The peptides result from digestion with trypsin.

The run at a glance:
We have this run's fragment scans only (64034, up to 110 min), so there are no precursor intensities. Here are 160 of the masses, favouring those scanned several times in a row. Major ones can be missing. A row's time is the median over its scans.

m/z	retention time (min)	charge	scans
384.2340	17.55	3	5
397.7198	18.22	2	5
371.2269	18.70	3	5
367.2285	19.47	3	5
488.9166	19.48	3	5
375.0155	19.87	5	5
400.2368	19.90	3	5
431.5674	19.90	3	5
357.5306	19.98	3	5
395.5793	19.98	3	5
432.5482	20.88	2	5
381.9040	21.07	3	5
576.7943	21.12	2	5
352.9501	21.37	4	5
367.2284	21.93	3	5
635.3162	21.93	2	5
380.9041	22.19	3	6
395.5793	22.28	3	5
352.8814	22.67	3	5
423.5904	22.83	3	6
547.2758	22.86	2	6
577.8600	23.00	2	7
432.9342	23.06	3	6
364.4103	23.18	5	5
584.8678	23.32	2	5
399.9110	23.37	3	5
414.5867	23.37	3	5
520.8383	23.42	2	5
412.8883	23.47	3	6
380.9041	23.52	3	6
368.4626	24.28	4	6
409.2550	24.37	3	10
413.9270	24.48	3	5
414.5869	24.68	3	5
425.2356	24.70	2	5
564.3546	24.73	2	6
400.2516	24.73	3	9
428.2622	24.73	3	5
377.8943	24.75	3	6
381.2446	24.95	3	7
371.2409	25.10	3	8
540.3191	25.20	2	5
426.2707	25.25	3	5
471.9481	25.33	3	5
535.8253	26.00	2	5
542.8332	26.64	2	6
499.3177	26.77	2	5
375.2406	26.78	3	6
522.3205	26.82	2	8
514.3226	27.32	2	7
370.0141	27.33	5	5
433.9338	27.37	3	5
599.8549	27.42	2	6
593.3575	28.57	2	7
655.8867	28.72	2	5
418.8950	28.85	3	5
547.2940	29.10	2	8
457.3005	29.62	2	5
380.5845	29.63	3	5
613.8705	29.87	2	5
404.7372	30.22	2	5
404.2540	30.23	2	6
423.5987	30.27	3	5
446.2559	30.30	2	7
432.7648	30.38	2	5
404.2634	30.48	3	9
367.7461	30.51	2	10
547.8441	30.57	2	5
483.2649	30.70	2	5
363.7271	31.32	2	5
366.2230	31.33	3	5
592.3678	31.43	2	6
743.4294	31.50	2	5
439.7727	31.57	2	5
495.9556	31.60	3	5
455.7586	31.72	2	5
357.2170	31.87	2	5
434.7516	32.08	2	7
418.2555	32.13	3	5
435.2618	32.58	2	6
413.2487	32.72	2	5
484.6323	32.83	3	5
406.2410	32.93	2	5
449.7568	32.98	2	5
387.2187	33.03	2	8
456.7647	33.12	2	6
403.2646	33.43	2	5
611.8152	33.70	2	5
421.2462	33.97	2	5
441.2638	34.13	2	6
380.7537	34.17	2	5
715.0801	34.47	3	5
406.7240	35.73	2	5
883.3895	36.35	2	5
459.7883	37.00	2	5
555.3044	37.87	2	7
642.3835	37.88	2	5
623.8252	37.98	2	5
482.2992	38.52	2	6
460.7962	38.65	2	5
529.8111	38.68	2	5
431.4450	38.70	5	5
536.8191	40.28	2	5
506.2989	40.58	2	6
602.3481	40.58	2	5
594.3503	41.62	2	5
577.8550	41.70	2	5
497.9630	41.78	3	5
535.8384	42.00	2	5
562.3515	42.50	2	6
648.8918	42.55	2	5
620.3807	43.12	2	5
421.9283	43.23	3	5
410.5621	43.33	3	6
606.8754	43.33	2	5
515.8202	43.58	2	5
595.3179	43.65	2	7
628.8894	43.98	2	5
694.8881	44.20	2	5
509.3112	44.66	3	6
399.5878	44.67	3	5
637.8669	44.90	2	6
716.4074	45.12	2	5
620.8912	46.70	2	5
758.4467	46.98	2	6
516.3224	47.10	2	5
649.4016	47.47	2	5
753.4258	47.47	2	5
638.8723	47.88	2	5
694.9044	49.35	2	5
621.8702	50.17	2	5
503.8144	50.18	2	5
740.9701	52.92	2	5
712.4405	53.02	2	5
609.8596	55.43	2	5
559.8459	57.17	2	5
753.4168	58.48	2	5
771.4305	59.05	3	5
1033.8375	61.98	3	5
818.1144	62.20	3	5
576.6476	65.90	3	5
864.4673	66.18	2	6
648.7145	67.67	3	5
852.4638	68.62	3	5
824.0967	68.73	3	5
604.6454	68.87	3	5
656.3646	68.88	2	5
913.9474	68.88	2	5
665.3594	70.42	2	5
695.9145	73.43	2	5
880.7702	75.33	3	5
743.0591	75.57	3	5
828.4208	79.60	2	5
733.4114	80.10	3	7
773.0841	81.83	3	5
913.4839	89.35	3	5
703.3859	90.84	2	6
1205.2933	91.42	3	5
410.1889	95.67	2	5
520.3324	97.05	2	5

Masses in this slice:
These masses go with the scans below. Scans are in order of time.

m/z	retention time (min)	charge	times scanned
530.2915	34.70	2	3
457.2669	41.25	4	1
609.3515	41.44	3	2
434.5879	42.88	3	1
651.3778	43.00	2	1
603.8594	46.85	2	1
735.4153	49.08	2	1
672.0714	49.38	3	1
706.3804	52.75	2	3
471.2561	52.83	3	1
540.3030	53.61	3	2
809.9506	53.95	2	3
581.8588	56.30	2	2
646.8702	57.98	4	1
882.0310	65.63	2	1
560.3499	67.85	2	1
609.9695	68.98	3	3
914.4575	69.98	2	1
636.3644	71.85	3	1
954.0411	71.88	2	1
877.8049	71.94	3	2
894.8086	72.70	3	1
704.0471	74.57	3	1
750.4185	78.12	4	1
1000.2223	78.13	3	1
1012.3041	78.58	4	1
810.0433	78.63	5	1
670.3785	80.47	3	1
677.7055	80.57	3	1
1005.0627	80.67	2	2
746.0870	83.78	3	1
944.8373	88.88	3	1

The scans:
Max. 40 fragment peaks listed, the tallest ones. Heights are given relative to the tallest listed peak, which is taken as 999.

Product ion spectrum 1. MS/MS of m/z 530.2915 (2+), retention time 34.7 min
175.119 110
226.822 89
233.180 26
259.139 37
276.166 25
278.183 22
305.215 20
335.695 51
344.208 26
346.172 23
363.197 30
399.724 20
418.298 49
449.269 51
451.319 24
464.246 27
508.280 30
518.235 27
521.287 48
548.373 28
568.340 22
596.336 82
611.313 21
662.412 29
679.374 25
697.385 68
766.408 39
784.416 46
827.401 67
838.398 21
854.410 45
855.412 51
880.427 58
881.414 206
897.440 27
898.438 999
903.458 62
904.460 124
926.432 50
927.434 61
Annotated peaks:
y1 +R	175.119
y2 +T	276.166
y3 +S	363.197
y4 +T	464.246
y5 +F	611.313
b2 +[+304.2071]-GS	449.269
b3 +F	596.336
b4 +T	697.385
b5 +S	784.416
y2-NH3	259.139
y3-NH3	346.172
b4-H2O	679.374
b5-H2O	766.408
a3	568.340
parent-H2O^2	521.287
whole tag	305.215
Ranked matches:
1. [+304.2071]-GSFTSTR: 99%

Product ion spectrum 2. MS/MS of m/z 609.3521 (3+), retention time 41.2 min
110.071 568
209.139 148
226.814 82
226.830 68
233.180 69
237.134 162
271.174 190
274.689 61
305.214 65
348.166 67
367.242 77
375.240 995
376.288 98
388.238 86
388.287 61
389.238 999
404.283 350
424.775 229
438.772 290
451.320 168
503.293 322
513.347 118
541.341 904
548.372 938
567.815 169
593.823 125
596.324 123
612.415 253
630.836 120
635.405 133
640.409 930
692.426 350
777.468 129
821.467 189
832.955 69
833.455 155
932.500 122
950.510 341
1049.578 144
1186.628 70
Annotated peaks:
y1 +K[+304.2071]	451.320
y2 +P	548.372
y2^2	274.689
y3 +S	635.405
y4 +G	692.426
y5 +E	821.467
y6 +E	950.510
y7 +V	1049.578
y8 +H	1186.628
y8^2	593.823
b1 +[+304.2071]-V	404.283
b2 +H	541.341
b2^2	271.174
b3 +V	640.409
b4 +H	777.468
b4^2	389.238
b5^2 +V	438.772
b6^2 +E	503.293
b7^2 +E	567.815
b8^2 +G	596.324
y6-H2O	932.500
b9-H2O^2	630.836
a1	376.288
a2	513.347
a3	612.415
internal HV-CO	209.139
internal HV	237.134
immonium H	110.071
whole tag	305.214
Ranked matches:
1. [+304.2071]-VHVHVEEGSPK[+304.2071]: 99%

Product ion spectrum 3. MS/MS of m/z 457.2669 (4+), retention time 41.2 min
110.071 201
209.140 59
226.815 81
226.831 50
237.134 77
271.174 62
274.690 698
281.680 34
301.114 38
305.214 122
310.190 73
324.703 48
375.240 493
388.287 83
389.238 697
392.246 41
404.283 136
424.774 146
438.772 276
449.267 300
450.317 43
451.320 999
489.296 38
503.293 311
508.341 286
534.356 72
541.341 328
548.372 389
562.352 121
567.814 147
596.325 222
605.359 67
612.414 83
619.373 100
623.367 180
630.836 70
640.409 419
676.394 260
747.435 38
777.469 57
Same neutral mass as scan 2, in a different charge state and at about the same time. The peaks in common include scan 2's b4^2, b5^2, b6^2, b7^2, b8^2, y1, y2 and y2^2.
Annotated peaks:
y1 +K[+304.2071]	451.320
y2 +P	548.372
y2^2	274.690
b1 +[+304.2071]-V	404.283
b2 +H	541.341
b2^2	271.174
b3 +V	640.409
b4 +H	777.469
b4^2	389.238
b5^2 +V	438.772
b6^2 +E	503.293
b7^2 +E	567.814
b8^2 +G	596.325
b9-H2O^2	630.836
a3	612.414
internal HV-CO	209.140
internal HV	237.134
immonium H	110.071
whole tag	305.214
Ranked matches:
1. [+304.2071]-VHVHVEEGSPK[+304.2071]: 99%

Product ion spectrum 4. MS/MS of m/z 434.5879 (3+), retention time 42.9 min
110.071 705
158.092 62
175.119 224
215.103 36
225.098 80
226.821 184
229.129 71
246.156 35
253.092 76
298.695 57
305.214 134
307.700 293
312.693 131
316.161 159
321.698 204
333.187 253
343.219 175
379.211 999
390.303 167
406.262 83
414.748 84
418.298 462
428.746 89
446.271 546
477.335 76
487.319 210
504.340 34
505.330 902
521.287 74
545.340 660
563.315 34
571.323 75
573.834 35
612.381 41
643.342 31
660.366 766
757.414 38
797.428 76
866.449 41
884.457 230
Annotated peaks:
y1 +R	175.119
y2 +A	246.156
y3 +S	333.187
y4 +I	446.271
y5 +V	545.340
y6 +D	660.366
y7 +H	797.428
y8 +S	884.457
b1 +[+304.2071]-I	418.298
b2 +S	505.330
b3^2 +H	321.698
b4 +D	757.414
b4^2	379.211
b5^2 +V	428.746
y1-NH3	158.092
y2-NH3	229.129
y3-NH3	316.161
y6-NH3	643.342
y8-H2O	866.449
b2-H2O	487.319
b3-H2O^2	312.693
a1	390.303
a2	477.335
internal DV	215.103
internal SH	225.098
internal HD	253.092
immonium H	110.071
whole tag	305.214
Ranked matches:
1. [+304.2071]-ISHDVISAR: 99%

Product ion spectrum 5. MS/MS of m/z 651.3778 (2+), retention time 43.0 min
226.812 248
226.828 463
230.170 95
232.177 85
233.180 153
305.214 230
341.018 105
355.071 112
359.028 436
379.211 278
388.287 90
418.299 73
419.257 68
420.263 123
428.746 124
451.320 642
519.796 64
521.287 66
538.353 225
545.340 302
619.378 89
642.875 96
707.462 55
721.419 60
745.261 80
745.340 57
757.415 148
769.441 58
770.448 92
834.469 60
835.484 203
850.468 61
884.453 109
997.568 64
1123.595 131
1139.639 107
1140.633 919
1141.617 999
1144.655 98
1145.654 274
The same neutral mass as scan 4, at another charge and at about the same time. The peaks in common include scan 4's b1, b4, b4^2, b5^2, y5 and y8.
Annotated peaks:
y5	545.340
y8 +SHD	884.453
b1 +[+304.2071]-I	418.299
b4 +SHD	757.415
b4^2	379.211
b5^2 +V	428.746
b7-H2O^2	519.796
whole tag	305.214
Ranked matches:
1. [+304.2071]-ISHDVISAR: 90%

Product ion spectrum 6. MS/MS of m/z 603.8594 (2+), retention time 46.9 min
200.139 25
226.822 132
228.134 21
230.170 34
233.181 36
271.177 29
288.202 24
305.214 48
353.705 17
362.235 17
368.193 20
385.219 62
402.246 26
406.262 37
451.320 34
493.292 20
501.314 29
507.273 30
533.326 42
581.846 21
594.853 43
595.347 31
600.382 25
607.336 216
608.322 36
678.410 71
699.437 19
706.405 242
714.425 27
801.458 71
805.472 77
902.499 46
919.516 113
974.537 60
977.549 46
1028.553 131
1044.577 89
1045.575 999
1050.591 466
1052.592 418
Annotated peaks:
y2 +LR	288.202
y3 +N	402.246
y4 +V	501.314
y5 +V	600.382
y6 +N	714.425
y7 +S	801.458
b1 +[+304.2071]-T	406.262
b2 +S	493.292
b3 +N	607.336
b4 +V	706.405
b5 +V	805.472
b6 +N	919.516
y2-NH3	271.177
y3-NH3	385.219
a4	678.410
parent-H2O^2	594.853
parent-NH3^2	595.347
whole tag	305.214
Ranked matches:
1. [+304.2071]-TSNVVNLR: 99%

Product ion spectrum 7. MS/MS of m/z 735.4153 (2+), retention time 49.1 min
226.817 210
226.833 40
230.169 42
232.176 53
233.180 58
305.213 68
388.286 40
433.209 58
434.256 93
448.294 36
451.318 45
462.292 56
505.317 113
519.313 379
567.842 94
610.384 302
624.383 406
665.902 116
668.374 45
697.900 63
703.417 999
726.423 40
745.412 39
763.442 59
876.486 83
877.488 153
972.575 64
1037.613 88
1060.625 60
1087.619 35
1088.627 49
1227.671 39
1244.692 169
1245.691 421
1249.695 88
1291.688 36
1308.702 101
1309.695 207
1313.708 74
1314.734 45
Annotated peaks:
y4	433.209
b1 +[+304.2071]-E	434.256
b4 +GK[+304.2071]N	1037.613
b4^2	519.313
b5^2 +P	567.842
b6^2 +L	624.383
b7^2 +M[+15.9949]	697.900
y7-CH4SO	972.575
parent-CH4SO^2	703.417
whole tag	305.213
Ranked matches:
1. [+304.2071]-EGK[+304.2071]NPLM[+15.9949]G: 95%

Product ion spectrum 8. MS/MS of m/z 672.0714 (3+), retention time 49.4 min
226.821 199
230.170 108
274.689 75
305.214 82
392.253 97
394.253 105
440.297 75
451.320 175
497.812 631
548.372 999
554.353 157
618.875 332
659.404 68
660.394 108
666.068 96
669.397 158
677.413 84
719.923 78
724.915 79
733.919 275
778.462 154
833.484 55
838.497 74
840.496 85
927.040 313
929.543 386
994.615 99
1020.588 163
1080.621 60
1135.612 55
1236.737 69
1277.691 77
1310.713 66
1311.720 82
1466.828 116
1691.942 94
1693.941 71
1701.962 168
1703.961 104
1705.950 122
Annotated peaks:
y1 +K[+304.2071]	451.320
y2 +P	548.372
y2^2	274.689
y3 +E	677.413
y4 +T	778.462
y6 +LE	1020.588
y7 +D	1135.612
y9 +AA	1277.691
b3^2 +[+304.2071]-K[+304.2071]AA	440.297
b4 +D	994.615
b4^2	497.812
b5^2 +L	554.353
b6 +E	1236.737
b6^2	618.875
b7^2 +T	669.397
b8 +E	1466.828
b8^2	733.919
y3-H2O	659.404
y3-NH3	660.394
b8-H2O^2	724.915
parent-H2O^3	666.068
whole tag	305.214
Ranked matches:
1. [+304.2071]-K[+304.2071]AADLETEPK[+304.2071]: 99%

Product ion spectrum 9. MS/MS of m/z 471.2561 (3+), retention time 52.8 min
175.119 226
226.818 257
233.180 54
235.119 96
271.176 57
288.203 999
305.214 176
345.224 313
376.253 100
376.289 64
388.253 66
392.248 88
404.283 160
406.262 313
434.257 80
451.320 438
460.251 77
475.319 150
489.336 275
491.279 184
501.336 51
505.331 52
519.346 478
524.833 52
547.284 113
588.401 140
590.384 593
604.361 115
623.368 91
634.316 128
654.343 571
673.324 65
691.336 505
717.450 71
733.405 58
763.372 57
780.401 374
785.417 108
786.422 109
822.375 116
Annotated peaks:
y1 +R	175.119
y2 +L	288.203
y3 +G	345.224
y4 +D	460.251
y5 +S	547.284
y6 +S	634.316
y7 +G	691.336
y8 +M	822.375
b1 +[+304.2071]-T	406.262
b2 +I	519.346
b3 +A	590.384
y2-NH3	271.176
y7-H2O	673.324
b2-H2O	501.336
whole tag	305.214
Ranked matches:
1. [+304.2071]-TIAMGSSDGLR: 99%

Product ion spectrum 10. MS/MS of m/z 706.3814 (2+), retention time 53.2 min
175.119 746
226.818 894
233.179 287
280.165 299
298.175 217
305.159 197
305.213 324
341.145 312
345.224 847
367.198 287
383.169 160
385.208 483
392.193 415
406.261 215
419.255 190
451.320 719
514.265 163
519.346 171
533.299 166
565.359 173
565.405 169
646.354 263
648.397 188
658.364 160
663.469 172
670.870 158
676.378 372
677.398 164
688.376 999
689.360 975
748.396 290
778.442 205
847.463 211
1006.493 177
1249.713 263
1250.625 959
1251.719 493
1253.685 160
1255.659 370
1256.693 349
The same neutral mass as scan 9, at another charge and at about the same time. Recurring here: scan 9's b1, b2, y1 and y3.
Annotated peaks:
y1 +R	175.119
y3 +GL	345.224
y10	1006.493
b1 +[+304.2071]-T	406.261
b2 +I	519.346
b5 +AMG	778.442
b6-H2O	847.463
whole tag	305.213
Ranked matches:
1. [+304.2071]-TIAMGSSDGLR: 99%

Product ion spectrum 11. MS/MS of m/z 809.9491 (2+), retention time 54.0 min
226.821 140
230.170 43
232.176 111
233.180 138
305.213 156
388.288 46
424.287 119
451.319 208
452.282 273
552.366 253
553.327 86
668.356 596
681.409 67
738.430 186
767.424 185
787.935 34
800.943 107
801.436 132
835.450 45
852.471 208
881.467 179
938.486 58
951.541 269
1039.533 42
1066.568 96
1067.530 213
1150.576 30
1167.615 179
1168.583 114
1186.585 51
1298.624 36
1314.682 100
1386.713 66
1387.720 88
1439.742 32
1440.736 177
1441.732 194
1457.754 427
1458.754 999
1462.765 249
Annotated peaks:
y1 +K[+304.2071]	451.319
y2 +T	552.366
y3 +E	681.409
y4 +G	738.430
y5 +N	852.471
y6 +V	951.541
y7 +D	1066.568
y8 +T	1167.615
b1 +[+304.2071]-F	452.282
b2 +T	553.327
b3 +D	668.356
b4 +V	767.424
b5 +N	881.467
b6 +G	938.486
b7 +E	1067.530
b8 +T	1168.583
y5-NH3	835.450
b8-H2O	1150.576
a1	424.287
a7	1039.533
parent-H2O^2	800.943
parent-NH3^2	801.436
whole tag	305.213
Ranked matches:
1. [+304.2071]-FTDVNGETK[+304.2071]: 99%

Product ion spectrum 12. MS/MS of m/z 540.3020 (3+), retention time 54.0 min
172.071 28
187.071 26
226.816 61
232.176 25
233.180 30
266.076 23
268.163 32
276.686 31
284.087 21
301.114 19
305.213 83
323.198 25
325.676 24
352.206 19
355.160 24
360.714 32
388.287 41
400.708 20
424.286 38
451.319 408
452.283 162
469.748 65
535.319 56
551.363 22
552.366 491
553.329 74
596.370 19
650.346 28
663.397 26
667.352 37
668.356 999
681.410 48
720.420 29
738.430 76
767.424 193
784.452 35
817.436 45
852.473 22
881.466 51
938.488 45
Same neutral mass as scan 11, at another charge and at about the same time. Shared peaks include that scan's b4, b5, b6, y1, y2, y3, y4 and y5.
Annotated peaks:
y1 +K[+304.2071]	451.319
y2 +T	552.366
y2^2	276.686
y3 +E	681.410
y4 +G	738.430
y5 +N	852.473
b1 +[+304.2071]-F	452.283
b2 +T	553.329
b3 +D	668.356
b4 +V	767.424
b5 +N	881.466
b6 +G	938.488
y3-H2O	663.397
y4-H2O	720.420
y4-H2O^2	360.714
b2-H2O	535.319
b3-H2O	650.346
a1	424.286
internal NG	172.071
internal GE	187.071
internal NGE	301.114
whole tag	305.213
Ranked matches:
1. [+304.2071]-FTDVNGETK[+304.2071]: 99%

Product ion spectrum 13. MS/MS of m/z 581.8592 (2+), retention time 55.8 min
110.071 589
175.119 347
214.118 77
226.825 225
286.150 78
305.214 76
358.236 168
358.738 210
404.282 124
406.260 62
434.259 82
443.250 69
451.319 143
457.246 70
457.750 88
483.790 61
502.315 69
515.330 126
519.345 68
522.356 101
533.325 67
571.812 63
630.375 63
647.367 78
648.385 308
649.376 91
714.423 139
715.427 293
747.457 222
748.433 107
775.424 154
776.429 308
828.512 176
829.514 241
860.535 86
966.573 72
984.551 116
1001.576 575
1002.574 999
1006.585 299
Annotated peaks:
y1 +R	175.119
y4 +VLQ	515.330
b1 +[+304.2071]-T	406.260
b2 +I	519.345
b3 +Q[+0.9840]	648.385
b4 +V	747.457
b5 +L	860.535
y2-NH3	286.150
b3-H2O	630.375
whole tag	305.214
Ranked matches:
1. [+304.2071]-TIQ[+0.9840]VLQR: 99%

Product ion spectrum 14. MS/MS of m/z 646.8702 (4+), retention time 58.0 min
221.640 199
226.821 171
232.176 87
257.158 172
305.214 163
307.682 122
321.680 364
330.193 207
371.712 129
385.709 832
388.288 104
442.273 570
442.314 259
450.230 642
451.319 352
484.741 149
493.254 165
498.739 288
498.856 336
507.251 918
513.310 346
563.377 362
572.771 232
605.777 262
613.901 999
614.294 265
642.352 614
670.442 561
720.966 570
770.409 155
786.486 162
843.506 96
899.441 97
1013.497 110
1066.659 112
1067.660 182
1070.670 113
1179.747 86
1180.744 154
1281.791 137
Annotated peaks:
y1 +K[+304.2071]	451.319
y2^2 +K[+304.2071]	442.314
y3^2 +L	498.856
y4^2 +E	563.377
y5^2 +T	613.901
y6^2 +L	670.442
y7^2 +T	720.966
y8^2 +M	786.486
y9^2 +N	843.506
b1 +[+304.2071]-H	442.273
b1^2	221.640
b2 +A	513.310
b2^2	257.158
b3 +E	642.352
b3^2	321.680
b4 +Q	770.409
b4^2	385.709
b5^2 +E	450.230
b6 +N	1013.497
b6^2	507.251
b7^2 +M	572.771
b6-NH3^2	498.739
b8-H2O^2	614.294
whole tag	305.214
Ranked matches:
1. [+304.2071]-HAEQENMTLTELK[+304.2071]K[+304.2071]: 99%

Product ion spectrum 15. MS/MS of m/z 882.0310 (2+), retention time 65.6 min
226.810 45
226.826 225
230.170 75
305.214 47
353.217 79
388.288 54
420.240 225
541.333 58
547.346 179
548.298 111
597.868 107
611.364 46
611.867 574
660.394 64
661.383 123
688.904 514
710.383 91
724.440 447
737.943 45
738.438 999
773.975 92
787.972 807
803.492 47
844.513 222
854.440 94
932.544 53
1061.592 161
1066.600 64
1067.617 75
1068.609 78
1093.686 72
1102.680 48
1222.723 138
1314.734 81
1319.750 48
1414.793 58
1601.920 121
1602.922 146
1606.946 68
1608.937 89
Annotated peaks:
y6	541.333
y8 +K[+304.2071]E	1102.680
b1 +[+304.2071]-D	420.240
b2 +Q	548.298
b3 +L	661.383
b4 +K[+304.2071]	1093.686
b5 +E	1222.723
b5^2	611.867
b6^2 +P	660.394
b7^2 +G	688.904
b8^2 +V	738.438
b9^2 +V	787.972
b10^2 +I	844.513
internal PGVV	353.217
internal QLK[+304.2071]E	803.492
whole tag	305.214
Ranked matches:
1. [+304.2071]-DQLK[+304.2071]EPGVVIG: 99%

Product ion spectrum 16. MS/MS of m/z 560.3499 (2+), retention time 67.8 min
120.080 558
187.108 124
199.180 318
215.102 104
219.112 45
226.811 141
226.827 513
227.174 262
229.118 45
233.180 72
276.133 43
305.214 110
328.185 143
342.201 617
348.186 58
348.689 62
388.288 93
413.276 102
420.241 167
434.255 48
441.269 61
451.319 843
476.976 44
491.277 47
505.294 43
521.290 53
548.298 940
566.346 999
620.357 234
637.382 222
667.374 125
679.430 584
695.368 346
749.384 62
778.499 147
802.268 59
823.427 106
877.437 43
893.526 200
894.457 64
Annotated peaks:
y1 +K[+304.2071]	451.319
y2 +D	566.346
y3 +L	679.430
y4 +V	778.499
y5 +D	893.526
b2 +LL	227.174
b3 +D	342.201
b4 +V	441.269
a2	199.180
a4	413.276
internal DV-CO	187.108
internal DV	215.102
internal LD	229.118
internal LDV	328.185
whole tag	305.214
Ranked matches:
1. LLDVLDK[+304.2071]: 99%

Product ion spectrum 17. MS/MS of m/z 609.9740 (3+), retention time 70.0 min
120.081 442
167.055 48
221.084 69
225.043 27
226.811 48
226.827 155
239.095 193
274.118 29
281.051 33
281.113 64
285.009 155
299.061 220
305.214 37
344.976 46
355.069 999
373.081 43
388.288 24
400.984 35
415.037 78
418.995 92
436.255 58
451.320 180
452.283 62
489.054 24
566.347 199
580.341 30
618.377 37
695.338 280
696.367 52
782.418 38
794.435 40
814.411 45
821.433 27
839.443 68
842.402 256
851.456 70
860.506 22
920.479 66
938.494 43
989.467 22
Annotated peaks:
y1 +K[+304.2071]	451.320
y2 +D	566.347
y4 +SE	782.418
y5 +G	839.443
b1 +[+304.2071]-M	436.255
b4 +SGD	695.338
b5 +F	842.402
b6 +F	989.467
y5-H2O	821.433
a5	814.411
immonium F	120.081
whole tag	305.214
Ranked matches:
1. [+304.2071]-MSGDFFGSEDK[+304.2071]: 99%

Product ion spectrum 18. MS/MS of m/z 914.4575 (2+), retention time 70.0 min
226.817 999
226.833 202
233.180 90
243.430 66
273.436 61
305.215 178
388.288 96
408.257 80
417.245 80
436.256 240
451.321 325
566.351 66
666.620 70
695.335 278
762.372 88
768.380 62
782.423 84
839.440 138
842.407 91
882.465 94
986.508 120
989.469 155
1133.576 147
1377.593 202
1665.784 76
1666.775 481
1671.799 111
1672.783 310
The same neutral mass as scan 17, at another charge and at about the same time. The peaks in common include scan 17's b1, b4, b5, b6, y1, y2, y4 and y5.
Annotated peaks:
y1 +K[+304.2071]	451.321
y2 +D	566.351
y4 +SE	782.423
y5 +G	839.440
y6 +F	986.508
y7 +F	1133.576
b1 +[+304.2071]-M	436.256
b4 +SGD	695.335
b5 +F	842.407
b6 +F	989.469
b10	1377.593
a1	408.257
whole tag	305.215
Ranked matches:
1. [+304.2071]-MSGDFFGSEDK[+304.2071]: 99%

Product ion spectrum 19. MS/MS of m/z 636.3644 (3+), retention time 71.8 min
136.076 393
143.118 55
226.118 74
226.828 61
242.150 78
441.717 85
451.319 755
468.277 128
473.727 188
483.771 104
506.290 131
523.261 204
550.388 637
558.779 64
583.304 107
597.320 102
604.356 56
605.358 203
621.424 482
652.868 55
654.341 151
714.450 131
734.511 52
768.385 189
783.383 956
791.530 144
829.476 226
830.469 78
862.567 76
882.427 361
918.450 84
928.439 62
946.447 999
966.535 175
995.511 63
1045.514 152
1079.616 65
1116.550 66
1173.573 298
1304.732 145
Annotated peaks:
y1 +K[+304.2071]	451.319
y2 +V	550.388
y3 +A	621.424
y4 +L	734.511
y5 +G	791.530
y6 +A	862.567
b1 +[+304.2071]-Y	468.277
b2 +Q[+0.9840]	597.320
b3 +G	654.341
b4 +E	783.383
b5 +Y	946.447
b6 +V	1045.514
b7 +A	1116.550
b8 +G	1173.573
b5-H2O	928.439
a5	918.450
internal AGL	242.150
immonium Y	136.076
Ranked matches:
1. [+304.2071]-YQ[+0.9840]GEYVAGLAVK[+304.2071]: 99%

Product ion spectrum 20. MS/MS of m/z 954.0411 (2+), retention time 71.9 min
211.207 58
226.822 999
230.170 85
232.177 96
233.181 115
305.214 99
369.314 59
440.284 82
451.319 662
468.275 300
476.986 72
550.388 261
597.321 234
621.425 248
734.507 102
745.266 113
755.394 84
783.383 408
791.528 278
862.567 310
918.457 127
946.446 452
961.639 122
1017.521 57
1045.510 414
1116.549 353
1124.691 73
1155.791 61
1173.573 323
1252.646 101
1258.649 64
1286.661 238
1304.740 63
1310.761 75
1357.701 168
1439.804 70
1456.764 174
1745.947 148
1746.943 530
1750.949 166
The same neutral mass as scan 19, at another charge and at about the same time. Shared peaks include scan 19's b7, b8, y1, y2, y3, y4, y5 and y6.
Annotated peaks:
y1 +K[+304.2071]	451.319
y2 +V	550.388
y3 +A	621.425
y4 +L	734.507
y5 +G	791.528
y6 +A	862.567
y7 +V	961.639
y8 +Y	1124.691
y10 +GE	1310.761
y11 +Q[+0.9840]	1439.804
b1 +[+304.2071]-Y	468.275
b2 +Q[+0.9840]	597.321
b4 +GE	783.383
b5 +Y	946.446
b6 +V	1045.510
b7 +A	1116.549
b8 +G	1173.573
b9 +L	1286.661
b10 +A	1357.701
b11 +V	1456.764
a1	440.284
a5	918.457
a6	1017.521
whole tag	305.214
Ranked matches:
1. [+304.2071]-YQ[+0.9840]GEYVAGLAVK[+304.2071]: 99%

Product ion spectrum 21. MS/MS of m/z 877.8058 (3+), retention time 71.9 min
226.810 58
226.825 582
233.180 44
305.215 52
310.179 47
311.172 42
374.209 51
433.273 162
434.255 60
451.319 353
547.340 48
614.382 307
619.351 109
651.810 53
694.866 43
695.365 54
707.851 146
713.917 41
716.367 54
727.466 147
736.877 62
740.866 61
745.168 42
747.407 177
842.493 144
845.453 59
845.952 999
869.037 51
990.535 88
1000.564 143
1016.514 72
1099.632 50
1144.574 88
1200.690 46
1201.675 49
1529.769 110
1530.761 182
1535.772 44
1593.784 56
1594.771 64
Annotated peaks:
y1 +K[+304.2071]	451.319
y2 +Y	614.382
y3 +L	727.466
y4 +D	842.493
y6 +SA	1000.564
y7 +V	1099.632
b1 +[+304.2071]-Q	433.273
b2 +W	619.351
b3 +Q	747.407
b9^2	716.367
b9-NH3^2	707.851
whole tag	305.215
Ranked matches:
1. [+304.2071]-QWQERGN[+0.9840]NLTVSADLYK[+304.2071]: 55%
2. [+304.2071]-QWQERGNN[+0.9840]LTVSADLYK[+304.2071]: 30%

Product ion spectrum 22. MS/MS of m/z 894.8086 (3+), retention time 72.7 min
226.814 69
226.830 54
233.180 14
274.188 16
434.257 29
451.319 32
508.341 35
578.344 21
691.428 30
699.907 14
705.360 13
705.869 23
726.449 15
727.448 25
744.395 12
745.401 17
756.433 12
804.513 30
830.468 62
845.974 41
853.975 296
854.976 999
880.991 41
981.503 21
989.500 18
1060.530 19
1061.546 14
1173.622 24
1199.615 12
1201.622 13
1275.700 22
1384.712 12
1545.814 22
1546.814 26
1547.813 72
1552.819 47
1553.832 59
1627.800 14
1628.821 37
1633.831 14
Annotated peaks:
y2 +VR	274.188
y7	744.395
y10 +SSA	989.500
y11 +A	1060.530
y12 +L	1173.622
b3 +[+304.2071]-TTA	578.344
b4 +L	691.428
b5 +L	804.513
y7+i	745.401
Ranked matches:
1. [+304.2071]-TTALLTDM[+15.9949]NQVLASSAGNAVEVR selected as M+1: 90%

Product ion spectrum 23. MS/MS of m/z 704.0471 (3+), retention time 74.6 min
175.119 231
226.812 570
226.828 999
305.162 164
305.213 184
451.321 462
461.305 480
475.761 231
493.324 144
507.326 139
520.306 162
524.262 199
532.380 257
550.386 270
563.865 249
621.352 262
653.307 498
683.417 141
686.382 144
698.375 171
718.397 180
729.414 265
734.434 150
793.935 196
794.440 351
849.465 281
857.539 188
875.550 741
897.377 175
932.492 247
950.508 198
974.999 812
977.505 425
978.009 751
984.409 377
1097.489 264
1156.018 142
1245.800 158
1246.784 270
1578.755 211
Annotated peaks:
y1 +R	175.119
y4 +MAF	524.262
y5 +E	653.307
y7 +ED	897.377
y8 +S	984.409
y9 +L	1097.489
y14	1578.755
b7^2	507.326
b8^2 +L	563.865
b11^2 +SED	729.414
b12^2 +E	793.935
y2-NH3	305.162
b4-NH3	683.417
parent-NH3^3	698.375
whole tag	305.213
b12^2+i	794.440
Ranked matches:
1. [+304.2071]-ARPALTVLSEDEMAFR: 90%

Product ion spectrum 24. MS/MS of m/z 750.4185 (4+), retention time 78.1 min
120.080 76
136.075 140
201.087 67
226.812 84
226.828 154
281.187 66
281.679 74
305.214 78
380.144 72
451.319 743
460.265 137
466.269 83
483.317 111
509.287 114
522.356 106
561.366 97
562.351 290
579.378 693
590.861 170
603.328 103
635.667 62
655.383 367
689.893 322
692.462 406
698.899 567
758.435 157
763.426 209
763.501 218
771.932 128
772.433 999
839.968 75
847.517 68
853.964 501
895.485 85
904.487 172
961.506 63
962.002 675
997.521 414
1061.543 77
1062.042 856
Annotated peaks:
y1 +K[+304.2071]	451.319
y2 +Q	579.378
y3 +L	692.462
y4 +A	763.501
b3^2 +[+304.2071]-VK[+304.2071]E	483.317
b5^2 +SQ	590.861
b6^2 +E	655.383
b7^2 +S	698.899
b8^2 +F	772.433
b9^2 +Y	853.964
b10^2 +T	904.487
b11^2 +D	962.002
b12^2 +A	997.521
b13^2 +E	1062.042
y2-H2O	561.366
y2-NH3	562.351
y2-NH3^2	281.679
b7-H2O^2	689.893
b8-H2O^2	763.426
b10-H2O^2	895.485
internal AE	201.087
internal YTD	380.144
immonium F	120.080
immonium Y	136.075
whole tag	305.214
Ranked matches:
1. [+304.2071]-VK[+304.2071]ESQESFYTDAELALQK[+304.2071]: 99%

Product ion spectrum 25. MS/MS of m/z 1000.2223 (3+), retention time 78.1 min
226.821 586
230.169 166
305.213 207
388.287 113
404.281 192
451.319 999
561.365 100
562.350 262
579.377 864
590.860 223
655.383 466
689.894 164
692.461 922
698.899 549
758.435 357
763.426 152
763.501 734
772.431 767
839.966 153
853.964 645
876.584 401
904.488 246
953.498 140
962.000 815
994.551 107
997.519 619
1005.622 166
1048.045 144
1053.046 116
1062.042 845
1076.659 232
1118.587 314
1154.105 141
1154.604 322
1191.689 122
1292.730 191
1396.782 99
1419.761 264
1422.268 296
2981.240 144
Same neutral mass as scan 24, in a different charge state and at about the same time. Shared peaks include that scan's b10^2, b11^2, b12^2, b13^2, y1, y2, y3 and y4.
Annotated peaks:
y1 +K[+304.2071]	451.319
y2 +Q	579.377
y3 +L	692.461
y4 +A	763.501
y5 +L	876.584
y6 +E	1005.622
y7 +A	1076.659
y8 +D	1191.689
y9 +T	1292.730
b1 +[+304.2071]-V	404.281
b5^2	590.860
b6^2 +E	655.383
b7 +S	1396.782
b7^2	698.899
b8^2 +F	772.431
b9^2 +Y	853.964
b10^2 +T	904.488
b11^2 +D	962.000
b12^2 +A	997.519
b13^2 +E	1062.042
b14^2 +L	1118.587
b15^2 +A	1154.105
y2-H2O	561.365
y2-NH3	562.350
b7-H2O^2	689.894
b8-H2O^2	763.426
b13-H2O^2	1053.046
parent-NH3^3	994.551
whole tag	305.213
b15^2+i	1154.604
Ranked matches:
1. [+304.2071]-VK[+304.2071]ESQESFYTDAELALQK[+304.2071]: 99%

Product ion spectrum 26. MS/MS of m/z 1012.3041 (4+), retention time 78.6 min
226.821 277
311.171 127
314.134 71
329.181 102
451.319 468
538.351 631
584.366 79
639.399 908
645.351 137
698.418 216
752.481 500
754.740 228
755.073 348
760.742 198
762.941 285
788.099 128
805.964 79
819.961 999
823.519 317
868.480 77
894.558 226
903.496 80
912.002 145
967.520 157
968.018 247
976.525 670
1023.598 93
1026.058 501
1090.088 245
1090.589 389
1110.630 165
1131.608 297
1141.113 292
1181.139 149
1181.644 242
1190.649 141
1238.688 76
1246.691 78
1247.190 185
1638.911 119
Annotated peaks:
y1 +K[+304.2071]	451.319
y2 +S	538.351
y3 +T	639.399
y4 +L	752.481
y5 +A	823.519
y6 +A	894.558
y7 +E	1023.598
y8 +S	1110.630
y9 +Q	1238.688
b5^2	584.366
b7^2 +LD	698.418
b8^2 +E	762.941
b9 +N	1638.911
b9^2	819.961
b10^2 +P	868.480
b11^2 +S	912.002
b12^2 +E	976.525
b13^2 +V	1026.058
b14^2 +Q	1090.088
b17^2 +TVL	1246.691
b11-NH3^2	903.496
b12-H2O^2	967.520
b12-NH3^2	968.018
b15-H2O^2	1131.608
b16-H2O^2	1181.139
internal VQT-H2O	311.171
internal PSE	314.134
internal VQT	329.181
b14^2+i	1090.589
b16-H2O^2+i	1181.644
b17^2+i	1247.190
Ranked matches:
1. [+304.2071]-IK[+304.2071]SETLDENPSEVQTVLQSTQSEAALTSK[+304.2071]: 99%

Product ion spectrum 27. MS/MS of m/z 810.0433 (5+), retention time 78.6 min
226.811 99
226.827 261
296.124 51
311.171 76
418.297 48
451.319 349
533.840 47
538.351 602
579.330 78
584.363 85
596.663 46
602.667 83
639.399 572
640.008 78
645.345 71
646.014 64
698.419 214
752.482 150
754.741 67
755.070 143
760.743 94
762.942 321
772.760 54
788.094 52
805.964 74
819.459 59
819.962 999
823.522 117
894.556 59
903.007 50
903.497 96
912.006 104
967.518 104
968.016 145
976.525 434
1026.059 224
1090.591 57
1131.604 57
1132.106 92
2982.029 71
The same neutral mass as scan 26, at another charge and at about the same time. Recurring here: that scan's b12^2, b13^2, y1, y2, y3, y4, y5 and y6.
Annotated peaks:
y1 +K[+304.2071]	451.319
y2 +S	538.351
y3 +T	639.399
y4 +L	752.482
y5 +A	823.522
y6 +A	894.556
b1 +[+304.2071]-I	418.297
b4^2 +K[+304.2071]SE	533.840
b5^2 +T	584.363
b7^2 +LD	698.419
b8^2 +E	762.942
b9^2 +N	819.962
b11^2 +PS	912.006
b12^2 +E	976.525
b13^2 +V	1026.059
b11-H2O^2	903.007
b11-NH3^2	903.497
b12-H2O^2	967.518
b12-NH3^2	968.016
b15-H2O^2	1131.604
b15-NH3^2	1132.106
Ranked matches:
1. [+304.2071]-IK[+304.2071]SETLDENPSEVQTVLQSTQSEAALTSK[+304.2071]: 99%

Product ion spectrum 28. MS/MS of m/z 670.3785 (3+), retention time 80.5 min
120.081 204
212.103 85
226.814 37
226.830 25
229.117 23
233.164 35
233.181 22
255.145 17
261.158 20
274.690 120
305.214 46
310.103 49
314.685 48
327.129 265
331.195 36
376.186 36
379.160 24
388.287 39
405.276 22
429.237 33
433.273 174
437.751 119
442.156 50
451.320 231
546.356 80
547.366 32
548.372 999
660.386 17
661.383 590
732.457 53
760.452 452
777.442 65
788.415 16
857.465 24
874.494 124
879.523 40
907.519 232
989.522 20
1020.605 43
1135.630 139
Annotated peaks:
y1 +K[+304.2071]	451.320
y2 +P	548.372
y2^2	274.690
y4 +ND	777.442
y5 +P	874.494
y5^2	437.751
y6 +D	989.522
b1 +[+304.2071]-Q	433.273
b2 +L	546.356
b3 +D	661.383
b4 +V	760.452
b5 +F	907.519
b6 +L	1020.605
b7 +D	1135.630
y5-NH3	857.465
y5-NH3^2	429.237
a1	405.276
a4	732.457
a5	879.523
internal PN	212.103
internal LD	229.117
internal FL-CO	233.164
internal FL	261.158
internal DPN	327.129
internal FLD	376.186
internal DPND	442.156
immonium F	120.081
whole tag	305.214
Ranked matches:
1. [+304.2071]-QLDVFLDPNDPK[+304.2071]: 99%

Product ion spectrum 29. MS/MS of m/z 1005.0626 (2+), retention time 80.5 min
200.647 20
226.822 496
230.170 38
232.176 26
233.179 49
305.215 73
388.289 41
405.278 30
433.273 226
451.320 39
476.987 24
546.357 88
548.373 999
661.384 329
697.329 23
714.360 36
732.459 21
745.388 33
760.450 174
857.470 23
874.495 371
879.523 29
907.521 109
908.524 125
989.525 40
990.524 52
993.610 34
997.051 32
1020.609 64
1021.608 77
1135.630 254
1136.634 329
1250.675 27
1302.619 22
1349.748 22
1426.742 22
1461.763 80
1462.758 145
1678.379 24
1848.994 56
The same neutral mass as scan 28, at another charge and at about the same time. Shared peaks include scan 28's b4, b5, b6, b7, y1, y2, y5 and y6.
Annotated peaks:
y1 +K[+304.2071]	451.320
y2 +P	548.373
y5 +PND	874.495
y6 +D	989.525
b1 +[+304.2071]-Q	433.273
b2 +L	546.357
b3 +D	661.384
b4 +V	760.450
b5 +F	907.521
b6 +L	1020.609
b7 +D	1135.630
b10 +PND	1461.763
y5-NH3	857.470
a1	405.278
a4	732.459
a5	879.523
whole tag	305.215
b5+i	908.524
b6+i	1021.608
b7+i	1136.634
Ranked matches:
1. [+304.2071]-QLDVFLDPNDPK[+304.2071]: 99%

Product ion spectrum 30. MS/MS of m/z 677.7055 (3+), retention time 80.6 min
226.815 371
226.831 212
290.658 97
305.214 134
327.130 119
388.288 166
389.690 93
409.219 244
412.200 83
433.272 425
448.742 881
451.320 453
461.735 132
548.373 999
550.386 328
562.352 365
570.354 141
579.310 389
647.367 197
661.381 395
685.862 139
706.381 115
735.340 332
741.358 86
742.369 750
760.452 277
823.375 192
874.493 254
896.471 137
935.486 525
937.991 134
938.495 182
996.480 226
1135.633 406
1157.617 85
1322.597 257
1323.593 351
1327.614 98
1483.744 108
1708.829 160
Relative to scan 28, the neutral mass is about 21.98 Da heavier. Shared peaks include scan 28's b1, b3, b4, b7, y1 and y2. Shifted by that mass, divided by the ion's charge: that scan's y5 to 896.471, y5^2 to 448.742.
Annotated peaks:
y1 +K[+304.2071]	451.320
y2 +P	548.373
y5 +PND[+21.9819]	896.471
y5^2	448.742
y9^2	685.862
b1 +[+304.2071]-Q	433.272
b3 +LD	661.381
b4 +V	760.452
b7 +FLD	1135.633
b10 +PND[+21.9819]	1483.744
internal DPN	327.130
whole tag	305.214
Ranked matches:
1. [+304.2071]-QLDVFLDPNDPK[+304.2071], carrying a sodium ion in place of a proton (+21.982 Da) at an undetermined site: 90%

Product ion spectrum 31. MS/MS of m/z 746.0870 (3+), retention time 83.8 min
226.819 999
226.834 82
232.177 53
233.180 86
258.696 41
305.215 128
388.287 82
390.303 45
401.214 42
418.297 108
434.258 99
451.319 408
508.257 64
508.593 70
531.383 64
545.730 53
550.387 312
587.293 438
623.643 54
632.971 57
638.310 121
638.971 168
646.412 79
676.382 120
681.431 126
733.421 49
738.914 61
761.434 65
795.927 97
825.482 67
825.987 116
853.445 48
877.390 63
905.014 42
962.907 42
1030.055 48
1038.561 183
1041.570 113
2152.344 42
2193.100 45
Annotated peaks:
y3 +PER	401.214
y4 +W	587.293
y10^2	795.927
y11^2 +N[+0.9840]	853.445
b1 +[+304.2071]-L	418.297
b2 +L	531.383
b3 +N[+0.9840]	646.412
b4 +D	761.434
b9^2	825.482
a1	390.303
whole tag	305.215
b9^2+i	825.987
Ranked matches:
1. [+304.2071]-LLN[+0.9840]DLDK[+304.2071]LDWPER: 99%

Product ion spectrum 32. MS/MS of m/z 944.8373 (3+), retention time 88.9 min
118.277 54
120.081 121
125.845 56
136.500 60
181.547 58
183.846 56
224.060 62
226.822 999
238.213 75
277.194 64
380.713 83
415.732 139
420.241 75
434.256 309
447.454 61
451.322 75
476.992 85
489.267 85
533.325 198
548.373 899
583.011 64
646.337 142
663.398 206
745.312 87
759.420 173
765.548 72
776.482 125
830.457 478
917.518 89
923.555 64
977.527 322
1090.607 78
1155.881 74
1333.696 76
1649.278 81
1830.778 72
Annotated peaks:
y1 +K[+304.2071]	451.322
y2 +P	548.373
y3 +D	663.398
y4 +I	776.482
y5 +F	923.555
b1 +[+304.2071]-E	434.256
b3 +PD	646.337
b4 +L	759.420
b5 +A	830.457
b6 +F	977.527
b7 +L	1090.607
b9 +EN	1333.696
immonium F	120.081
Ranked matches:
1. [+304.2071]-EPDLAFLENYGPTGTFIDPK[+304.2071]: 99%

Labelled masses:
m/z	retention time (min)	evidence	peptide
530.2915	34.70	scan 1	[+304.2071]-GSFTSTR
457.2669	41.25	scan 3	[+304.2071]-VHVHVEEGSPK[+304.2071]
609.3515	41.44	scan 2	[+304.2071]-VHVHVEEGSPK[+304.2071]
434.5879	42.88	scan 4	[+304.2071]-ISHDVISAR
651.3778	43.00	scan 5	[+304.2071]-ISHDVISAR
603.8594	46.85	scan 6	[+304.2071]-TSNVVNLR
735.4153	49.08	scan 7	[+304.2071]-EGK[+304.2071]NPLM[+15.9949]G
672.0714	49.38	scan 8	[+304.2071]-K[+304.2071]AADLETEPK[+304.2071]
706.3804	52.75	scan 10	[+304.2071]-TIAMGSSDGLR
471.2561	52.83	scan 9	[+304.2071]-TIAMGSSDGLR
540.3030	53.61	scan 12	[+304.2071]-FTDVNGETK[+304.2071]
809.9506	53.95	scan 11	[+304.2071]-FTDVNGETK[+304.2071]
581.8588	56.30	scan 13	[+304.2071]-TIQ[+0.9840]VLQR
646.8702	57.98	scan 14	[+304.2071]-HAEQENMTLTELK[+304.2071]K[+304.2071]
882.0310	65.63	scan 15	[+304.2071]-DQLK[+304.2071]EPGVVIG
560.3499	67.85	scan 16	LLDVLDK[+304.2071]
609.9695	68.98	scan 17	[+304.2071]-MSGDFFGSEDK[+304.2071]
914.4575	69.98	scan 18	[+304.2071]-MSGDFFGSEDK[+304.2071]
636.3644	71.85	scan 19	[+304.2071]-YQ[+0.9840]GEYVAGLAVK[+304.2071]
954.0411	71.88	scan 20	[+304.2071]-YQ[+0.9840]GEYVAGLAVK[+304.2071]
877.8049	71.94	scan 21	[+304.2071]-QWQERGN[+0.9840]NLTVSADLYK[+304.2071] (uncertain)
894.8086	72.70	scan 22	[+304.2071]-TTALLTDM[+15.9949]NQVLASSAGNAVEVR selected as M+1
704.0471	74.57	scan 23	[+304.2071]-ARPALTVLSEDEMAFR
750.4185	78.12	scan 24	[+304.2071]-VK[+304.2071]ESQESFYTDAELALQK[+304.2071]
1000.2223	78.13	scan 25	[+304.2071]-VK[+304.2071]ESQESFYTDAELALQK[+304.2071]
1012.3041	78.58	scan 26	[+304.2071]-IK[+304.2071]SETLDENPSEVQTVLQSTQSEAALTSK[+304.2071]
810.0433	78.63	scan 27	[+304.2071]-IK[+304.2071]SETLDENPSEVQTVLQSTQSEAALTSK[+304.2071]
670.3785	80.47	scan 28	[+304.2071]-QLDVFLDPNDPK[+304.2071]
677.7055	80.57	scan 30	[+304.2071]-QLDVFLDPNDPK[+304.2071] plus a sodium ion in place of a proton (+21.982 Da), site not determined
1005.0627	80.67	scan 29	[+304.2071]-QLDVFLDPNDPK[+304.2071]
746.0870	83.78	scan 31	[+304.2071]-LLN[+0.9840]DLDK[+304.2071]LDWPER
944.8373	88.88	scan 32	[+304.2071]-EPDLAFLENYGPTGTFIDPK[+304.2071]